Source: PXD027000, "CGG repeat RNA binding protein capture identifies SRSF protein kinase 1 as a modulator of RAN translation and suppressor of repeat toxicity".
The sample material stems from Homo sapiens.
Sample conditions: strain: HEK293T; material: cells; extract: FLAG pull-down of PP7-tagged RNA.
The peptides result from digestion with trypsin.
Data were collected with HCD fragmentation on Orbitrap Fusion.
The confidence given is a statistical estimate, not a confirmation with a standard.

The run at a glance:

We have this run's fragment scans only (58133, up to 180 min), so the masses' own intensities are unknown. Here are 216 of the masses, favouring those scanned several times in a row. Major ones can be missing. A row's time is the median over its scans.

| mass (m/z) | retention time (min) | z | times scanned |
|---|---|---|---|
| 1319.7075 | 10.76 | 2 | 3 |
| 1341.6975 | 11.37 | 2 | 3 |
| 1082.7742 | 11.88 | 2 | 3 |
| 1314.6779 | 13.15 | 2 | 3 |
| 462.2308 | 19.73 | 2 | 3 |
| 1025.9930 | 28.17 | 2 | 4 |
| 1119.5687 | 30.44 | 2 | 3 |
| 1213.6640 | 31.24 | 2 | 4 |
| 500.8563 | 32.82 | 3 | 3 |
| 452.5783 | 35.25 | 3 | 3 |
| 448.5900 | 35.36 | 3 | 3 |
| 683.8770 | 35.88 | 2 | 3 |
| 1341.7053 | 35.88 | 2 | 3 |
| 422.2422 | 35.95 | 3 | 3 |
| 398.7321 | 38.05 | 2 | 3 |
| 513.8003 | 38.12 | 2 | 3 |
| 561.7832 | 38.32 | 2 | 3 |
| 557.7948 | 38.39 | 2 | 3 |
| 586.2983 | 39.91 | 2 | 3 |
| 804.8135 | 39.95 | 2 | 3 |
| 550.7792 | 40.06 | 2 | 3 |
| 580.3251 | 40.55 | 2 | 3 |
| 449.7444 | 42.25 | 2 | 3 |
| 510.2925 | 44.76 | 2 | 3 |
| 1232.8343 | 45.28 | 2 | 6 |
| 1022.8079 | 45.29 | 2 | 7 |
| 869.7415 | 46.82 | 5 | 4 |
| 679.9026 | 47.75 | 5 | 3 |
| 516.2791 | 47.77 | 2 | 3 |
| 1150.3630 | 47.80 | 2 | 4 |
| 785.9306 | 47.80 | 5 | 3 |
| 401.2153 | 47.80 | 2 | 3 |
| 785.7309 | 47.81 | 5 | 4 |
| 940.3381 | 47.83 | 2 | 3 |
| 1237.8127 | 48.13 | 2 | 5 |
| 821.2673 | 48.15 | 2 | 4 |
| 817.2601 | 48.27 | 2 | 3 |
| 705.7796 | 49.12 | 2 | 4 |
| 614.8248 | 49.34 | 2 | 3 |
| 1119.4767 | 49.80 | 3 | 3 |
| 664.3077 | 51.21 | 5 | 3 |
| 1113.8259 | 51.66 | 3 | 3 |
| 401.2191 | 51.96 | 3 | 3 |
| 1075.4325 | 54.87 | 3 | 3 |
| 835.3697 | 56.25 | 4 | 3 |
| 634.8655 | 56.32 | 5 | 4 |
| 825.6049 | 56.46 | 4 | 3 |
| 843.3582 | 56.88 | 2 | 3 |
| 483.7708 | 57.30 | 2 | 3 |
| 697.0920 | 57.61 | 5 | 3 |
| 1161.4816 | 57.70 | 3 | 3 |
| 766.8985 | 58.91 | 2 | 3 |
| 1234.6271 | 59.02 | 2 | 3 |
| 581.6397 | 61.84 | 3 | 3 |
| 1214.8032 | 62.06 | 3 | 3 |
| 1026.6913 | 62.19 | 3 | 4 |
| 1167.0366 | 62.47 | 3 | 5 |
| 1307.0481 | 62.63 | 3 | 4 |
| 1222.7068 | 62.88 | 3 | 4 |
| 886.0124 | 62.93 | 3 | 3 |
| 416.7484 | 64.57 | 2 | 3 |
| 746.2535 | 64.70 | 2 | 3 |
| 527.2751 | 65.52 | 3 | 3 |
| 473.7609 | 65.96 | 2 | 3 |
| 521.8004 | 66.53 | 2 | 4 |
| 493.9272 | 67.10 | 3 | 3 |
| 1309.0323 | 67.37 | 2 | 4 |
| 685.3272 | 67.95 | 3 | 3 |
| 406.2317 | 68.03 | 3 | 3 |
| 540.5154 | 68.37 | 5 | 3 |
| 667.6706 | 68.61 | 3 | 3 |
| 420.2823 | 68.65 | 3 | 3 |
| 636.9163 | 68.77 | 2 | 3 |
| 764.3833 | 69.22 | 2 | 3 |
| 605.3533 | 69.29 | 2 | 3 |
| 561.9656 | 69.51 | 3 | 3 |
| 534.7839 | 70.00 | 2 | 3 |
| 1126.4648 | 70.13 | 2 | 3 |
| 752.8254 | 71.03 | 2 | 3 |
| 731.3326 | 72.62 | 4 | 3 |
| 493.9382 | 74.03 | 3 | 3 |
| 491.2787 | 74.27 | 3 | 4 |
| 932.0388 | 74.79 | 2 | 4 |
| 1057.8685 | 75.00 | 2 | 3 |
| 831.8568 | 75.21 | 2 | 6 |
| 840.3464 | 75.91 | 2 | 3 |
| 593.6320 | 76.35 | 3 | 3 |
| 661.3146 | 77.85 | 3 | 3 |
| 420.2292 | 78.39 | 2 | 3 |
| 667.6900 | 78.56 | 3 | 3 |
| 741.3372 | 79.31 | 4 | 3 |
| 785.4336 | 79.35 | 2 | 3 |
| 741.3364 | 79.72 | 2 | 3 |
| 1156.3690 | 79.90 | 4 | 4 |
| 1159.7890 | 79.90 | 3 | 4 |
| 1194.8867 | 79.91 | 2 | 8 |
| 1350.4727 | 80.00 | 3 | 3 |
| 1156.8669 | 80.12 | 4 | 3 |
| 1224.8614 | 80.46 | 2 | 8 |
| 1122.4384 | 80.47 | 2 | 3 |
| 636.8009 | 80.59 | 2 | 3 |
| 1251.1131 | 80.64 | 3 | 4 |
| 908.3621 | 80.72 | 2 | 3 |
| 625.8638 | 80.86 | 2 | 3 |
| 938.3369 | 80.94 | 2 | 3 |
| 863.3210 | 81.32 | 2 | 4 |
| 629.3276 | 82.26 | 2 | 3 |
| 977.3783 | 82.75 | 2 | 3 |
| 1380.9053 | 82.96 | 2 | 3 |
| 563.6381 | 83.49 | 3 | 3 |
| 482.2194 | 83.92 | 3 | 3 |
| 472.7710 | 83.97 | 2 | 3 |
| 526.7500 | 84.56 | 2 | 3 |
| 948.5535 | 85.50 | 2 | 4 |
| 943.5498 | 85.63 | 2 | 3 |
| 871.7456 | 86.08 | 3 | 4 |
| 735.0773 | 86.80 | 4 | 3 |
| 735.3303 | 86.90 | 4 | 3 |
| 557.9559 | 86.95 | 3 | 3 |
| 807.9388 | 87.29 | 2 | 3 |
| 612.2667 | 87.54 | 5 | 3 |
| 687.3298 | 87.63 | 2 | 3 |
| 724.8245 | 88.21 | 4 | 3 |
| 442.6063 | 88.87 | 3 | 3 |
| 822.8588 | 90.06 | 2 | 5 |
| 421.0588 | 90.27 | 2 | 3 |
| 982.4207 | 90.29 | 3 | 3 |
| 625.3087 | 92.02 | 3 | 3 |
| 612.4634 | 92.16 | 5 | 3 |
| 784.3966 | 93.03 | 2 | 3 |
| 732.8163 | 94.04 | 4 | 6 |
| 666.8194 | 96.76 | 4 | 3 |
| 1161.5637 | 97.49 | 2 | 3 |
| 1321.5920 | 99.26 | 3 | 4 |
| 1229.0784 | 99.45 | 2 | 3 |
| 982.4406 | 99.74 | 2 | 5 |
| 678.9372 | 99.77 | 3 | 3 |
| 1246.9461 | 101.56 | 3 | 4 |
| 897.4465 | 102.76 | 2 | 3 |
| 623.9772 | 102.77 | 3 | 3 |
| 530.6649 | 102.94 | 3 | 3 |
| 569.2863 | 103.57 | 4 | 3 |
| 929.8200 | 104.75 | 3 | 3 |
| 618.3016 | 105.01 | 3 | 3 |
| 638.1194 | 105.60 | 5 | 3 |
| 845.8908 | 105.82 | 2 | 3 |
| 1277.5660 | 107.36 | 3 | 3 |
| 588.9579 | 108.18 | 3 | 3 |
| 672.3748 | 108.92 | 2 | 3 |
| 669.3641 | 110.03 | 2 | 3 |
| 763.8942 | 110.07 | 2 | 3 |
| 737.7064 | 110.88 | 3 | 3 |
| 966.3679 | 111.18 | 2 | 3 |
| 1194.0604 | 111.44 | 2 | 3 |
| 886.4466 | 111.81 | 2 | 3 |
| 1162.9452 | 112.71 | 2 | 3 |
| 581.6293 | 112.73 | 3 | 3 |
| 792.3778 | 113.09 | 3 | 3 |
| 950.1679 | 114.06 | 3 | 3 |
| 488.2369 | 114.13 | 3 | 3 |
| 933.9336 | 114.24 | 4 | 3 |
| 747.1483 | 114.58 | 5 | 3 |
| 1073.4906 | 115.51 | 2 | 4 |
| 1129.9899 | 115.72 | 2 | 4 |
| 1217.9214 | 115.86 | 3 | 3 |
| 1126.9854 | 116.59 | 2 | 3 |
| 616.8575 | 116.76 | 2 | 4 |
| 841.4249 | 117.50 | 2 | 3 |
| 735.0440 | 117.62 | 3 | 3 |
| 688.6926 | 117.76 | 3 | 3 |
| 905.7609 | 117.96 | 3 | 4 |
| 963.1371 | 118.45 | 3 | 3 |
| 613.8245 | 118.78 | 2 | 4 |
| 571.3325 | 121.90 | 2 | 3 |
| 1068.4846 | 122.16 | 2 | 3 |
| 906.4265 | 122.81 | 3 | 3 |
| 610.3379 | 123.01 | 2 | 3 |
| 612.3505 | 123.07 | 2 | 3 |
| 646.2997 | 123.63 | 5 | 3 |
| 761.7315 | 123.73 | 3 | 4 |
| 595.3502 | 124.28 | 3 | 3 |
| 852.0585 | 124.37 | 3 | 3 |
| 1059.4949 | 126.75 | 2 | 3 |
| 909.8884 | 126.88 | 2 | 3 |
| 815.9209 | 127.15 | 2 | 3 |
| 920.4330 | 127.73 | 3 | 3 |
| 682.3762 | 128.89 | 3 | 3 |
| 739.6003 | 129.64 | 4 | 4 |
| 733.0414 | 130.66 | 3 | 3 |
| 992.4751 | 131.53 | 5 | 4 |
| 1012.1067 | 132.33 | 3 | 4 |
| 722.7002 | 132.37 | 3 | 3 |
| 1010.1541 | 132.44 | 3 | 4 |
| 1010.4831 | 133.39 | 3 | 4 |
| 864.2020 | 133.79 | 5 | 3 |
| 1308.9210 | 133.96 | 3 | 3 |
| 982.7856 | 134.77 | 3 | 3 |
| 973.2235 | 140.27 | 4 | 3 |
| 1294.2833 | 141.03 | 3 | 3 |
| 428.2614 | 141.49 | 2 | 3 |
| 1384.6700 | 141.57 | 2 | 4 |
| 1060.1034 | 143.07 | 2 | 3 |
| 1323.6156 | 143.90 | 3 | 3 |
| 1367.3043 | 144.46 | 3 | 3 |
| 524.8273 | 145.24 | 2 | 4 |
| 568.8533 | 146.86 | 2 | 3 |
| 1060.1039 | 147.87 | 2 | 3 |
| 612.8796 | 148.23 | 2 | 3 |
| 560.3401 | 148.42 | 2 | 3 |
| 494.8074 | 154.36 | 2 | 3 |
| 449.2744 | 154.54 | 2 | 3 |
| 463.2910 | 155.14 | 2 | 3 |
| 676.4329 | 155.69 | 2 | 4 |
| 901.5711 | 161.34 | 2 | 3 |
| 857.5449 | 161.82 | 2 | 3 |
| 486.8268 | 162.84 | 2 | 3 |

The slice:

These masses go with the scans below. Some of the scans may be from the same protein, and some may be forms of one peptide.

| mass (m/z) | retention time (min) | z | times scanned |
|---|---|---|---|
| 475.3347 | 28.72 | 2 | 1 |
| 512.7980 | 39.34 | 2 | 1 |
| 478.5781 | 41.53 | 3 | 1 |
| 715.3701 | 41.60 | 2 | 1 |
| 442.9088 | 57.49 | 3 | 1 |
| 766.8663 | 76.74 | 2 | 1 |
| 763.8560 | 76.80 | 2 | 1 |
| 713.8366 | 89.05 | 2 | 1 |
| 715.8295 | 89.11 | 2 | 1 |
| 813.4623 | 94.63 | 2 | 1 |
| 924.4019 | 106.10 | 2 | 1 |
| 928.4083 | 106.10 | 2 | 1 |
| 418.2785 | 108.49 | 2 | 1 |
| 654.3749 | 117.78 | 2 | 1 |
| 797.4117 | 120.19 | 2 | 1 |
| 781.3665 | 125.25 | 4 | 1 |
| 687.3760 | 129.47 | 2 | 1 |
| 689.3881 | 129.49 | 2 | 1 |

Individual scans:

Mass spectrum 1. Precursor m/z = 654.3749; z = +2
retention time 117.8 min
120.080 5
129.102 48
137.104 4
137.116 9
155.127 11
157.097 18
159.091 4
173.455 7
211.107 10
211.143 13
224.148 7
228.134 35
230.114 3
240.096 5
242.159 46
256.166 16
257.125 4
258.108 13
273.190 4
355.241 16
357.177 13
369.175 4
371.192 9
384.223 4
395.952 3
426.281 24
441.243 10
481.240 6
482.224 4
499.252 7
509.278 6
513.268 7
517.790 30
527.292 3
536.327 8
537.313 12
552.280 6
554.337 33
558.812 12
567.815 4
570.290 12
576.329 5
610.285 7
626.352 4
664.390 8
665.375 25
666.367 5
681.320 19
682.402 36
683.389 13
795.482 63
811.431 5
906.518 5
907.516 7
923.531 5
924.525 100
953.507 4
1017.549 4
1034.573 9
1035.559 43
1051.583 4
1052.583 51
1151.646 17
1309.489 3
Candidate: GVVQELQQAISK[Label:13C(6)15N(2)]
Estimated confidence: 0.99
Protein: Elongation factor 1-delta (EEF1D, P29692)
Peak identities: 129.10 (a2) | 137.12 (y1-H2O) | 155.13 (y1) | 157.10 (b2) | 224.15 (y2-H2O) | 228.13 (internal VQ) | 230.11 (internal QE-CO) | 240.10 (internal QE-H2O) | 242.16 (y2) | 256.17 (b3) | 257.13 (internal QQ) | 258.11 (internal QE) | 355.24 (y3) | 357.18 (internal VQE) | 371.19 (internal QEL) | 384.22 (b4) | 426.28 (y4) | 441.24 (internal LQQA) | 499.25 (internal QELQ) | 513.27 (b5) | 517.79 (y9-H2O 2+) | 536.33 (y5-H2O) | 537.31 (y5-NH3) | 554.34 (y5) | 567.82 (y10-NH3 2+) | 576.33 (y10 2+) | 626.35 (b6) | 664.39 (y6-H2O) | 665.38 (y6-NH3) | 682.40 (y6) | 795.48 (y7) | 906.52 (y8-H2O) | 924.53 (y8) | 953.51 (b9) | 1034.57 (y9-H2O) | 1035.56 (y9-NH3) | 1052.58 (y9) | 1151.65 (y10)

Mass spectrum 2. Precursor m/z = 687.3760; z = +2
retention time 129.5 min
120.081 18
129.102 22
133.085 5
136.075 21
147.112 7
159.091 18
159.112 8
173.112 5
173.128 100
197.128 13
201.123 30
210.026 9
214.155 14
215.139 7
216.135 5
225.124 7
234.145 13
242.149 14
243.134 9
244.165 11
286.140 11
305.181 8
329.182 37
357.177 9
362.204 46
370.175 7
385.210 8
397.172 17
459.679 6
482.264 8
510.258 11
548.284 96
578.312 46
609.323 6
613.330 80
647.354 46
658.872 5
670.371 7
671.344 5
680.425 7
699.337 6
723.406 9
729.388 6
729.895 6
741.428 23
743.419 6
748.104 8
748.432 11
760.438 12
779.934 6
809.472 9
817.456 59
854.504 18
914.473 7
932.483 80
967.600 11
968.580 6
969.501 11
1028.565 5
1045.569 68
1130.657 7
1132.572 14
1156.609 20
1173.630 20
Candidate: SIQLDGLVWGASK
Estimated confidence: 0.99
Protein: Elongation factor 1-delta (EEF1D, P29692)
Peak identities: 129.10 (y1-H2O) | 147.11 (y1) | 159.09 (W immonium) | 173.13 (a2) | 201.12 (b2) | 214.16 (internal IQ-CO) | 216.14 (y2-H2O) | 234.15 (y2) | 242.15 (internal IQ) | 286.14 (internal LDG) | 305.18 (y3) | 329.18 (b3) | 357.18 (internal QLD) | 362.20 (y4) | 385.21 (internal DGLV) | 548.28 (y5) | 578.31 (y11-H2O 2+) | 647.35 (y6) | 760.44 (y7) | 817.46 (y8) | 914.47 (y9-H2O) | 932.48 (y9) | 1045.57 (y10) | 1156.61 (y11-NH3) | 1173.63 (y11)

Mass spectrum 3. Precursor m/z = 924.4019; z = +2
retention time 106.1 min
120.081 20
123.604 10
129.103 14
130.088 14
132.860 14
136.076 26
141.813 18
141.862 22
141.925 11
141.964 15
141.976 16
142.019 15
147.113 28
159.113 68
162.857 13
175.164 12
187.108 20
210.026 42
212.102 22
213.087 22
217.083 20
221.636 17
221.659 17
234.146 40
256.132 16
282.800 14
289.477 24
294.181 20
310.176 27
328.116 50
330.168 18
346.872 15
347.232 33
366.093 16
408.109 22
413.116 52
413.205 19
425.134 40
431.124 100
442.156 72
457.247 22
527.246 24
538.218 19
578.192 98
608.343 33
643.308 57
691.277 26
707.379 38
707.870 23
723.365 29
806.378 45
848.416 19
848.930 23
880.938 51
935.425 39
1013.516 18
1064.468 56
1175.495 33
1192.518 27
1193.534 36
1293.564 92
Candidate: NPDDITQEEYGEFYK
Estimated confidence: 0.99
Protein: Heat shock protein HSP 90-beta (HSP90AB1, P08238)
Peak identities: 120.08 (F immonium) | 129.10 (y1-H2O) | 130.09 (y1-NH3) | 136.08 (Y immonium) | 147.11 (y1) | 212.10 (b2) | 310.18 (y2) | 328.12 (internal PDD) | 330.17 (internal DIT) | 425.13 (b4-NH3) | 442.16 (b4) | 457.25 (y3) | 538.22 (b5-NH3) | 643.31 (y5) | 806.38 (y6) | 935.43 (y7) | 1064.47 (y8) | 1175.50 (y9-NH3) | 1192.52 (y9) | 1293.56 (y10)

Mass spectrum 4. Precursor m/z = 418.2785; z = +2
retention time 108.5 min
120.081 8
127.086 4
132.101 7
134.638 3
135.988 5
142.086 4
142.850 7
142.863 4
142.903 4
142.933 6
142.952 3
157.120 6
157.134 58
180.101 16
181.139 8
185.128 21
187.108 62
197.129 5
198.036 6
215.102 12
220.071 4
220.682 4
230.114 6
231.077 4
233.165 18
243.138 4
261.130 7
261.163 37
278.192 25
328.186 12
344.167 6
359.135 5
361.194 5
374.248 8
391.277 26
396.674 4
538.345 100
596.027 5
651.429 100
Candidate: ALLFIPR[Label:13C(6)]
Estimated confidence: 0.99
Protein: Heat shock protein HSP 90-beta (HSP90AB1, P08238) (or a close relative)
Peak identities: 120.08 (F immonium) | 157.13 (a2) | 181.14 (y1) | 185.13 (b2) | 261.16 (y2-NH3) | 278.19 (y2) | 374.25 (y3-NH3) | 391.28 (y3) | 538.35 (y4) | 651.43 (y5)

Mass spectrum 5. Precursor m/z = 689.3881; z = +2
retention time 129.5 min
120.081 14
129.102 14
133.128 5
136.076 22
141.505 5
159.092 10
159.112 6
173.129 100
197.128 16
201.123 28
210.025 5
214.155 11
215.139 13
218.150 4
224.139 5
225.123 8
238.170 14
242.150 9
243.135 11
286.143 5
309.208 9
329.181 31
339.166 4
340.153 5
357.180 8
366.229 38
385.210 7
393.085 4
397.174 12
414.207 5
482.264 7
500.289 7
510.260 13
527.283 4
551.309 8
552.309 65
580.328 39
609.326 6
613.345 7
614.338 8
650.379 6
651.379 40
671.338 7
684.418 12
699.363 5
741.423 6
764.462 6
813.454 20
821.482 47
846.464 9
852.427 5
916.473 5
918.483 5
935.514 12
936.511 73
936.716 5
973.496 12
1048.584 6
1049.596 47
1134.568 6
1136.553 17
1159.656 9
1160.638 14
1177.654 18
Against scan 2, the neutral mass is about 4.02 Da heavier. Recurring here: that scan's b2 and b3. Moved by the same mass: scan 2's y2 to 238.17, y3 to 309.21, y4 to 366.23, y5 to 552.31, y6 to 651.38.
Candidate: SIQLDGLVWGASK[Label:2H(4)]
Estimated confidence: 0.99
Protein: Elongation factor 1-delta (EEF1D, P29692)
Peak identities: 133.13 (y1-H2O) | 159.09 (W immonium) | 173.13 (a2) | 201.12 (b2) | 214.16 (internal IQ-CO) | 238.17 (y2) | 242.15 (internal IQ) | 309.21 (y3) | 329.18 (b3) | 357.18 (internal QLD) | 366.23 (y4) | 385.21 (internal DGLV) | 552.31 (y5) | 580.33 (y11-H2O 2+) | 651.38 (y6) | 764.46 (y7) | 821.48 (y8) | 936.51 (y9) | 1049.60 (y10) | 1160.64 (y11-NH3) | 1177.65 (y11)

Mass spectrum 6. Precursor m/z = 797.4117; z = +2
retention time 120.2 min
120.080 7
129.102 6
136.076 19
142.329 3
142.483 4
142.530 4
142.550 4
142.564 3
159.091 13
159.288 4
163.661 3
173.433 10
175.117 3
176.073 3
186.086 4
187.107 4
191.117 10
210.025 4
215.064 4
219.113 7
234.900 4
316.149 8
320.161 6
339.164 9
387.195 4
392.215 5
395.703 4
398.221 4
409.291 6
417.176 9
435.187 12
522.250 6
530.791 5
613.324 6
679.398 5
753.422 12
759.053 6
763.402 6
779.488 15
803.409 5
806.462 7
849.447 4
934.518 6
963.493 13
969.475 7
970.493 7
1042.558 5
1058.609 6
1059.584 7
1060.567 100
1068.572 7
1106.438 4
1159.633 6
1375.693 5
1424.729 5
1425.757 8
Candidate: AFTDVPSIQIYSSR[Label:13C(6)15N(4)]
Estimated confidence: 0.85
Protein: CLIP-associating protein 2 (CLASP2, O75122)
Peak identities: 120.08 (F immonium) | 136.08 (Y immonium) | 191.12 (a2) | 219.11 (b2) | 316.15 (internal TDV) | 320.16 (b3) | 417.18 (b4-H2O) | 435.19 (b4) | 522.25 (y4) | 530.79 (y9 2+) | 763.40 (y6) | 1042.56 (y9-H2O) | 1060.57 (y9) | 1159.63 (y10)

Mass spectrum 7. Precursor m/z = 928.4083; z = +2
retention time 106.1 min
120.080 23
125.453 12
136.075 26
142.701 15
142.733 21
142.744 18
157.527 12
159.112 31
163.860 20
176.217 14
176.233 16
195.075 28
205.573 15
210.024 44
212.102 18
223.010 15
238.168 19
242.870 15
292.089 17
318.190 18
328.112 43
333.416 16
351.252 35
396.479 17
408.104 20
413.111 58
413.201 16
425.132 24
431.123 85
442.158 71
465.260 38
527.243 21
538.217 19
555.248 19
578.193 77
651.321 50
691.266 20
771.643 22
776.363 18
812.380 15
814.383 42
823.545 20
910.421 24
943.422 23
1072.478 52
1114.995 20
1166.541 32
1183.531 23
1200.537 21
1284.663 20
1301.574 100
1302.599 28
Relative to scan 3, the neutral mass is about 8.01 Da heavier. The peaks in common include that scan's b2 and b4. Shifted by that mass: scan 3's y2 to 318.19, y3 to 465.26, y5 to 651.32, y6 to 814.38, y7 to 943.42.
Candidate: NPDDITQEEYGEFYK[Label:13C(6)15N(2)]
Estimated confidence: 0.99
Protein: Heat shock protein HSP 90-beta (HSP90AB1, P08238)
Peak identities: 120.08 (F immonium) | 136.08 (Y immonium) | 195.08 (b2-NH3) | 212.10 (b2) | 318.19 (y2) | 328.11 (internal PDD) | 425.13 (b4-NH3) | 442.16 (b4) | 465.26 (y3) | 527.24 (a5) | 538.22 (b5-NH3) | 555.25 (b5) | 651.32 (y5) | 814.38 (y6) | 943.42 (y7) | 1072.48 (y8) | 1200.54 (y9) | 1301.57 (y10)

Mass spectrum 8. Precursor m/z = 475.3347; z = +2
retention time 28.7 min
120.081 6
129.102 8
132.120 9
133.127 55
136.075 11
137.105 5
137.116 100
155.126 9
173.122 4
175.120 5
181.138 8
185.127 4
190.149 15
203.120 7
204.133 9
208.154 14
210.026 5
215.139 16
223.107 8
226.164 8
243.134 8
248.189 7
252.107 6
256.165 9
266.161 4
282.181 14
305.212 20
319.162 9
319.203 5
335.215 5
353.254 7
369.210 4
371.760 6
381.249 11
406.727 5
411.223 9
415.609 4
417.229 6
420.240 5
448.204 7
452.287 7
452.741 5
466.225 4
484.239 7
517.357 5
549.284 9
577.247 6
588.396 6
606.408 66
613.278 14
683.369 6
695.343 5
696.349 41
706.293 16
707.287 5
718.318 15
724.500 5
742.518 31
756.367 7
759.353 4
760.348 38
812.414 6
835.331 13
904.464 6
Candidate: AK[Label:13C(6)15N(2)]K[Label:13C(6)15N(2)]PALVAK[Label:13C(6)15N(2)]
Estimated confidence: 0.98
Protein: Elongation factor 1-delta (EEF1D, P29692) (or a close relative)
Peak identities: 137.12 (y1-H2O) | 155.13 (y1) | 208.15 (b2) | 226.16 (y2) | 371.76 (y7 2+) | 606.41 (y6) | 724.50 (b7) | 742.52 (y7)

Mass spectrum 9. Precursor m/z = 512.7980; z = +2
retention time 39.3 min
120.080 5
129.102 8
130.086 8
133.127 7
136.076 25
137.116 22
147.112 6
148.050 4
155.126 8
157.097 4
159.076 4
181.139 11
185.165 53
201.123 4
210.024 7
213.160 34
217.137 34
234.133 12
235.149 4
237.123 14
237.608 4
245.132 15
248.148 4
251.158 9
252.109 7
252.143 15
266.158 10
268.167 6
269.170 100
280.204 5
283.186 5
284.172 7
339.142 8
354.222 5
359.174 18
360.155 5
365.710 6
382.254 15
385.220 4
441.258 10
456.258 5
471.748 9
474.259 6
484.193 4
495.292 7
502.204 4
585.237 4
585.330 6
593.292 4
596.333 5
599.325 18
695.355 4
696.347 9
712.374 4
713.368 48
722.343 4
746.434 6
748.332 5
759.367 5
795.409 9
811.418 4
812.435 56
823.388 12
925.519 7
Candidate: VLVNSASAQK[Label:13C(6)15N(2)]
Estimated confidence: 0.99
Protein: CLIP-associating protein 2 (CLASP2, O75122)
Peak identities: 137.12 (y1-H2O) | 155.13 (y1) | 185.17 (a2) | 213.16 (b2) | 266.16 (y2-NH3) | 283.19 (y2) | 354.22 (y3) | 441.26 (y4) | 495.29 (b5-H2O) | 599.33 (y6) | 695.36 (y7-H2O) | 696.35 (y7-NH3) | 713.37 (y7) | 795.41 (y8-NH3) | 812.44 (y8) | 925.52 (y9)

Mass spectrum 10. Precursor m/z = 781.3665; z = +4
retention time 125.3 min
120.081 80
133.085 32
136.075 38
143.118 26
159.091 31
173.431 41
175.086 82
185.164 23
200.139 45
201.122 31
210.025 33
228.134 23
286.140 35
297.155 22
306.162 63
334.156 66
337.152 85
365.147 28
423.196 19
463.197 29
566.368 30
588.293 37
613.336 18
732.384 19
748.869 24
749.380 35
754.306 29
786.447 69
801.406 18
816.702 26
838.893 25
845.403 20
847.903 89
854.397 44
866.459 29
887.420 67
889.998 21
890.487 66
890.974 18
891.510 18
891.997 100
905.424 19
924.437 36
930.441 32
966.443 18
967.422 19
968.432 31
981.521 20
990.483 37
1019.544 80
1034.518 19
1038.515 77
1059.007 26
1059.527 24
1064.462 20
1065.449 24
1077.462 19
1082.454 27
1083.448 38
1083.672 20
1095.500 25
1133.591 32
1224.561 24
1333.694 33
Candidate: FWEVISDEHGIDPTGTYHGDSDLQLER[Label:13C(6)]
Estimated confidence: 0.90
Protein: Tubulin beta-4B chain (TUBB4B, P68371) (or a close relative)
Peak identities: 120.08 (F immonium) | 136.08 (Y immonium) | 159.09 (W immonium) | 286.14 (internal GID) | 306.16 (a2) | 334.16 (b2) | 463.20 (b3) | 588.29 (y10 2+) | 748.87 (y13 2+) | 816.70 (y22 3+) | 838.89 (y15-H2O 2+) | 847.90 (y15 2+) | 854.40 (y23 3+) | 866.46 (y7) | 887.42 (y24 3+) | 905.42 (y16 2+) | 930.44 (y25 3+) | 990.48 (y18 2+) | 1038.52 (y9) | 1059.01 (y19 2+) | 1224.56 (y22 2+)

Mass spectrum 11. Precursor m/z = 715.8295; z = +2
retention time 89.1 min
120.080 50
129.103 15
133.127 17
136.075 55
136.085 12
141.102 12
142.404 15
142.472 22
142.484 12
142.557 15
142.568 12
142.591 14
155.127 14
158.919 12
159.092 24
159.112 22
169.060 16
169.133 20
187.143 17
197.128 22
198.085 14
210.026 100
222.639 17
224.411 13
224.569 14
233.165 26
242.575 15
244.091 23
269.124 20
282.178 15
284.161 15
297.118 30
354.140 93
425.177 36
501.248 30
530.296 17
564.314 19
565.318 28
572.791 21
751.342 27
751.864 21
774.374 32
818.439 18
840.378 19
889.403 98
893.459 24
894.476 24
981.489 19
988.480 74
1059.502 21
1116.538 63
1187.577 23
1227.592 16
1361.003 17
Candidate: EGGAGAVDEDDFIK[Label:13C(6)15N(2)]
Estimated confidence: 0.99
Protein: CLIP-associating protein 2 (CLASP2, O75122)
Peak identities: 120.08 (F immonium) | 155.13 (y1) | 169.06 (b2-H2O) | 244.09 (b3) | 297.12 (b4-H2O) | 354.14 (b5-H2O) | 425.18 (b6-H2O) | 530.30 (y4) | 774.37 (y6) | 889.40 (y7) | 988.48 (y8) | 1059.50 (y9) | 1116.54 (y10) | 1187.58 (y11)

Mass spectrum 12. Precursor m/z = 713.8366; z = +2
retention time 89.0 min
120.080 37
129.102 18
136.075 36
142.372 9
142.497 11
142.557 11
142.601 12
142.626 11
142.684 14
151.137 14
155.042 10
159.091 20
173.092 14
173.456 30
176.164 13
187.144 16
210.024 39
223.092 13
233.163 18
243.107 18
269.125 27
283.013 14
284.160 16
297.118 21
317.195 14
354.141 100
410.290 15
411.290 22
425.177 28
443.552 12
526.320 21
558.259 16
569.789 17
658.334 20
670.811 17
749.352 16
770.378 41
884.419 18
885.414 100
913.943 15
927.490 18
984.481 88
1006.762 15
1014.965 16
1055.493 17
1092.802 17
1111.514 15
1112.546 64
Against scan 11, the neutral mass is about 3.99 Da lighter. Moved by the same mass: scan 11's y1 to 151.14, y4 to 526.32, y6 to 770.38, y7 to 885.41, y8 to 984.48.
Candidate: EGGAGAVDEDDFIK[Label:2H(4)]
Estimated confidence: 0.99
Protein: CLIP-associating protein 2 (CLASP2, O75122)
Peak identities: 120.08 (F immonium) | 151.14 (y1) | 243.11 (internal GGAG) | 297.12 (b4-H2O) | 354.14 (b5-H2O) | 411.29 (y3) | 425.18 (b6-H2O) | 526.32 (y4) | 770.38 (y6) | 885.41 (y7) | 984.48 (y8) | 1112.55 (y10)

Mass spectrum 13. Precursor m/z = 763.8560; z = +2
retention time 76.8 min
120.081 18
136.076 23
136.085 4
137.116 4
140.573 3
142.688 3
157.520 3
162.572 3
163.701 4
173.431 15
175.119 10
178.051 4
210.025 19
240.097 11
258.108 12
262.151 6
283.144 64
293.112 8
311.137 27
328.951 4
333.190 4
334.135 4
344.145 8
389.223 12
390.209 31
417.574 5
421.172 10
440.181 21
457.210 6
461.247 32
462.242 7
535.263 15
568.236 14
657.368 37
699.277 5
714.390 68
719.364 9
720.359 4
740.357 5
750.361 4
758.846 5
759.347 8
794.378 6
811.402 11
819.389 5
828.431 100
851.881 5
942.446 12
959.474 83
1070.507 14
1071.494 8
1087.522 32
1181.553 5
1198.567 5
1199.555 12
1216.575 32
Candidate: FYEQMNGPVAGASR
Estimated confidence: 0.99
Protein: Elongation factor 1-delta (EEF1D, P29692)
Peak identities: 120.08 (F immonium) | 136.08 (Y immonium) | 175.12 (y1) | 240.10 (internal EQ-H2O) | 258.11 (internal EQ) | 262.15 (y2) | 283.14 (a2) | 293.11 (internal YE) | 311.14 (b2) | 333.19 (y3) | 390.21 (y4) | 421.17 (internal YEQ) | 440.18 (b3) | 461.25 (y5) | 535.26 (y11-H2O 2+) | 568.24 (b4) | 657.37 (y7) | 699.28 (b5) | 714.39 (y8) | 811.40 (y9-NH3) | 828.43 (y9) | 942.45 (y10-NH3) | 959.47 (y10) | 1070.51 (y11-NH3) | 1087.52 (y11) | 1198.57 (y12-H2O) | 1199.56 (y12-NH3) | 1216.58 (y12)

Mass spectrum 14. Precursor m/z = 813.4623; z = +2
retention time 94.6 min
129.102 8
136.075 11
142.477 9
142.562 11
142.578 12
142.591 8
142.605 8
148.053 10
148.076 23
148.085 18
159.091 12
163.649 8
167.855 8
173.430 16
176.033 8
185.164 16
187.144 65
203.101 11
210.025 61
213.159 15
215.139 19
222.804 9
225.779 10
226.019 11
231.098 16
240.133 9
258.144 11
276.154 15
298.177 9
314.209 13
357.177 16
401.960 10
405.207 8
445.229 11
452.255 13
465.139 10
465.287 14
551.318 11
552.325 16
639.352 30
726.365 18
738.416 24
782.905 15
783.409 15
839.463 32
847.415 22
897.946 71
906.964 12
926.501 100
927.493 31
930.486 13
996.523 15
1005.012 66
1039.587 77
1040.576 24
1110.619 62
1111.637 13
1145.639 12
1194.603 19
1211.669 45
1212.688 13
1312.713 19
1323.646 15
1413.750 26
Candidate: VLTTTALSTVSSGVQR[Label:13C(6)]
Estimated confidence: 0.99
Protein: CLIP-associating protein 2 (CLASP2, O75122)
Peak identities: 185.16 (a2) | 213.16 (b2) | 314.21 (b3) | 465.29 (y4) | 552.33 (y5) | 639.35 (y6) | 738.42 (y7) | 839.46 (y8) | 926.50 (y9) | 1039.59 (y10) | 1110.62 (y11) | 1211.67 (y12) | 1312.71 (y13) | 1413.75 (y14)

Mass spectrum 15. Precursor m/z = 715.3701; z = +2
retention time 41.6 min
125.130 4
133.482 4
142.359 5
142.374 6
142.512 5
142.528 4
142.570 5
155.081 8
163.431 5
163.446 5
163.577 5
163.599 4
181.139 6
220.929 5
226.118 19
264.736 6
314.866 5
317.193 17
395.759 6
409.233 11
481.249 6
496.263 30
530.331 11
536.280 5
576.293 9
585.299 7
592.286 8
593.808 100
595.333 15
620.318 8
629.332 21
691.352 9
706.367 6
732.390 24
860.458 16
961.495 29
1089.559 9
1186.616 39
Candidate: ATAPQTQHVSPMR[Label:13C(6)]
Estimated confidence: 0.99
Protein: Elongation factor 1-delta (EEF1D, P29692)
Peak identities: 155.08 (b2-H2O) | 181.14 (y1) | 226.12 (b3-H2O) | 409.23 (y3) | 481.25 (y8 2+) | 496.26 (y4) | 536.28 (y9-H2O 2+) | 585.30 (y10-NH3 2+) | 592.29 (internal PQTQH) | 593.81 (y10 2+) | 595.33 (y5) | 620.32 (y11-H2O 2+) | 629.33 (y11 2+) | 691.35 (internal PQTQHV) | 706.37 (prec-H2O 2+) | 732.39 (y6) | 860.46 (y7) | 961.50 (y8) | 1089.56 (y9) | 1186.62 (y10)

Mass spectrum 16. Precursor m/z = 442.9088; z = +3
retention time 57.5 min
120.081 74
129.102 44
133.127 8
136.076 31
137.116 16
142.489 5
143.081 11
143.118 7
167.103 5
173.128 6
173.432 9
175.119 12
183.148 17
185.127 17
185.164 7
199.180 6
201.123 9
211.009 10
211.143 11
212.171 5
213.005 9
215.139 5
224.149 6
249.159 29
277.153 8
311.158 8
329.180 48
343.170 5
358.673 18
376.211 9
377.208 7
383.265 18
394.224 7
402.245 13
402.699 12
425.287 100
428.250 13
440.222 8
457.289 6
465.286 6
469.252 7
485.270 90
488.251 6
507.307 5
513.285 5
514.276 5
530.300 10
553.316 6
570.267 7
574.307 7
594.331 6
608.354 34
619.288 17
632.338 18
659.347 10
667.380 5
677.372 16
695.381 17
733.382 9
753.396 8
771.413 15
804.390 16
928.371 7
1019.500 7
Candidate: K[Label:13C(6)15N(2)]LNTETFGVSGR[Label:13C(6)15N(4)]
Estimated confidence: 0.99
Protein: Protein LSM14 homolog B (LSM14B, Q9BX40)
Peak identities: 120.08 (F immonium) | 185.13 (y1) | 329.18 (y3) | 428.25 (y4) | 465.29 (b4) | 485.27 (y5) | 594.33 (b5) | 632.34 (y6) | 677.37 (b6-H2O) | 695.38 (b6) | 733.38 (y7)

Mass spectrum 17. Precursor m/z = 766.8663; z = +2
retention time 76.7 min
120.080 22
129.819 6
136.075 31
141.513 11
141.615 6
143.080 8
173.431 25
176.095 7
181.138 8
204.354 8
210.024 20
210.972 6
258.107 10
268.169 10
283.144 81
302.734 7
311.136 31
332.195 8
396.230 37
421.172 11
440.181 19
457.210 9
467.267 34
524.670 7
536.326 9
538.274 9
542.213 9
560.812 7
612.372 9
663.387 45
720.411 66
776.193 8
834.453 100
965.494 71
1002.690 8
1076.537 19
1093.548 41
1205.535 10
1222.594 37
Compared with scan 13, the neutral mass is about 6.02 Da heavier. The peaks in common include that scan's b2 and b3. Shifted by that mass: that scan's y1 to 181.14, y2 to 268.17, y4 to 396.23, y5 to 467.27, y7 to 663.39.
Candidate: FYEQMNGPVAGASR[Label:13C(6)]
Estimated confidence: 0.99
Protein: Elongation factor 1-delta (EEF1D, P29692)
Peak identities: 120.08 (F immonium) | 136.08 (Y immonium) | 181.14 (y1) | 258.11 (internal EQ) | 268.17 (y2) | 283.14 (a2) | 311.14 (b2) | 332.20 (y7 2+) | 396.23 (y4) | 421.17 (internal YEQ) | 440.18 (b3) | 467.27 (y5) | 538.27 (y11-H2O 2+) | 663.39 (y7) | 720.41 (y8) | 834.45 (y9) | 965.49 (y10) | 1076.54 (y11-NH3) | 1093.55 (y11) | 1222.59 (y12)

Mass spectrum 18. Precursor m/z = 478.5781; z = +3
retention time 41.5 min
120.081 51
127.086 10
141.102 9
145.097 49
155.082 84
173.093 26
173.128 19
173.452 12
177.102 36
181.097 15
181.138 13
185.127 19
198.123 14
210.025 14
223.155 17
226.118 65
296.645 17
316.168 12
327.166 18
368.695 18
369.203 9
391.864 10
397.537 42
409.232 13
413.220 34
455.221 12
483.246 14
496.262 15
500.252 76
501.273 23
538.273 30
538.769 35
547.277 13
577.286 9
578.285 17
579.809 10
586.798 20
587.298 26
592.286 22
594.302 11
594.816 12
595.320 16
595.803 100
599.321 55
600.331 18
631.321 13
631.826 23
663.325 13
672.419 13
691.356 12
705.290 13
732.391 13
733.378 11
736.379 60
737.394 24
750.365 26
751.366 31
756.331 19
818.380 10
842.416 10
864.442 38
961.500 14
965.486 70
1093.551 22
Relative to scan 15, the neutral mass is about 3.99 Da heavier. Moved by the same mass: that scan's y1 to 185.13, y3 to 413.22, y4 to 500.25, y5 to 599.32, y6 to 736.38.
Candidate: ATAPQTQHVSPMR[Label:13C(6)15N(4)]
Estimated confidence: 0.99
Protein: Elongation factor 1-delta (EEF1D, P29692)
Peak identities: 145.10 (a2) | 155.08 (b2-H2O) | 173.09 (b2) | 185.13 (y1) | 226.12 (b3-H2O) | 316.17 (y2) | 327.17 (internal PQT) | 368.70 (y6 2+) | 397.54 (y10 3+) | 413.22 (y3) | 455.22 (internal PQTQ) | 483.25 (y8 2+) | 500.25 (y4) | 538.27 (y9-H2O 2+) | 538.77 (y9-NH3 2+) | 547.28 (y9 2+) | 586.80 (y10-H2O 2+) | 587.30 (y10-H2O 2+ 13C) | 592.29 (internal PQTQH) | 595.80 (y10 2+) | 599.32 (y5) | 631.32 (y11 2+) | 691.36 (internal PQTQHV) | 736.38 (y6) | 818.38 (b8-NH3) | 864.44 (y7) | 965.49 (y8) | 1093.55 (y9)

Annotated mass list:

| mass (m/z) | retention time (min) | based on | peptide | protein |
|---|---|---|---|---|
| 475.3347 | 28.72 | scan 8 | AK[Label:13C(6)15N(2)]K[Label:13C(6)15N(2)]PALVAK[Label:13C(6)15N(2)] | EEF1D (or a close relative) |
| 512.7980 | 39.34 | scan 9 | VLVNSASAQK[Label:13C(6)15N(2)] | CLASP2 |
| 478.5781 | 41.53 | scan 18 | ATAPQTQHVSPMR[Label:13C(6)15N(4)] | EEF1D |
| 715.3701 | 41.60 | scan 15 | ATAPQTQHVSPMR[Label:13C(6)] | EEF1D |
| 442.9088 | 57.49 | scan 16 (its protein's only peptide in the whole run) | K[Label:13C(6)15N(2)]LNTETFGVSGR[Label:13C(6)15N(4)] | LSM14B (rests on one peptide) |
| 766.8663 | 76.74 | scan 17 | FYEQMNGPVAGASR[Label:13C(6)] | EEF1D |
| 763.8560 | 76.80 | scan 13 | FYEQMNGPVAGASR | EEF1D |
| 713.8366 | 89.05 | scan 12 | EGGAGAVDEDDFIK[Label:2H(4)] | CLASP2 |
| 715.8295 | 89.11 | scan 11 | EGGAGAVDEDDFIK[Label:13C(6)15N(2)] | CLASP2 |
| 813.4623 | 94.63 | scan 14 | VLTTTALSTVSSGVQR[Label:13C(6)] | CLASP2 |
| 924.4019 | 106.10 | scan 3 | NPDDITQEEYGEFYK | HSP90AB1 |
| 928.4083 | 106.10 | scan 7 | NPDDITQEEYGEFYK[Label:13C(6)15N(2)] | HSP90AB1 |
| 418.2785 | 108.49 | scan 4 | ALLFIPR[Label:13C(6)] | HSP90AB1 (or a close relative) |
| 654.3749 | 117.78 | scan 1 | GVVQELQQAISK[Label:13C(6)15N(2)] | EEF1D |
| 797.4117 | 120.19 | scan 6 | AFTDVPSIQIYSSR[Label:13C(6)15N(4)] | CLASP2 |
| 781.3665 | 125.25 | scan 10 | FWEVISDEHGIDPTGTYHGDSDLQLER[Label:13C(6)] | TUBB4B (or a close relative) |
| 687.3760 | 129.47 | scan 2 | SIQLDGLVWGASK | EEF1D |
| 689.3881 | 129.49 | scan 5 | SIQLDGLVWGASK[Label:2H(4)] | EEF1D |

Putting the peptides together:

- Scans 1, 2, 5, 8, 13, 15, 17 and 18: 5 peptides of Elongation factor 1-delta (EEF1D, P29692). These scans cover residues 25-38, 96-107, 124-136, 187-195 and 220-232 of its 281 residues. 1 of the peptides could also come from a close relative.
- Scans 3, 4 and 7: 2 peptides of Heat shock protein HSP 90-beta (HSP90AB1, P08238). These scans cover residues 292-306 and 331-337 of its 724 residues. 1 of the peptides could also come from a close relative.
- Scans 6, 9, 11, 12 and 14: 4 peptides of CLIP-associating protein 2 (CLASP2, O75122). These scans cover residues 59-86 and 467-492 of its 1294 residues.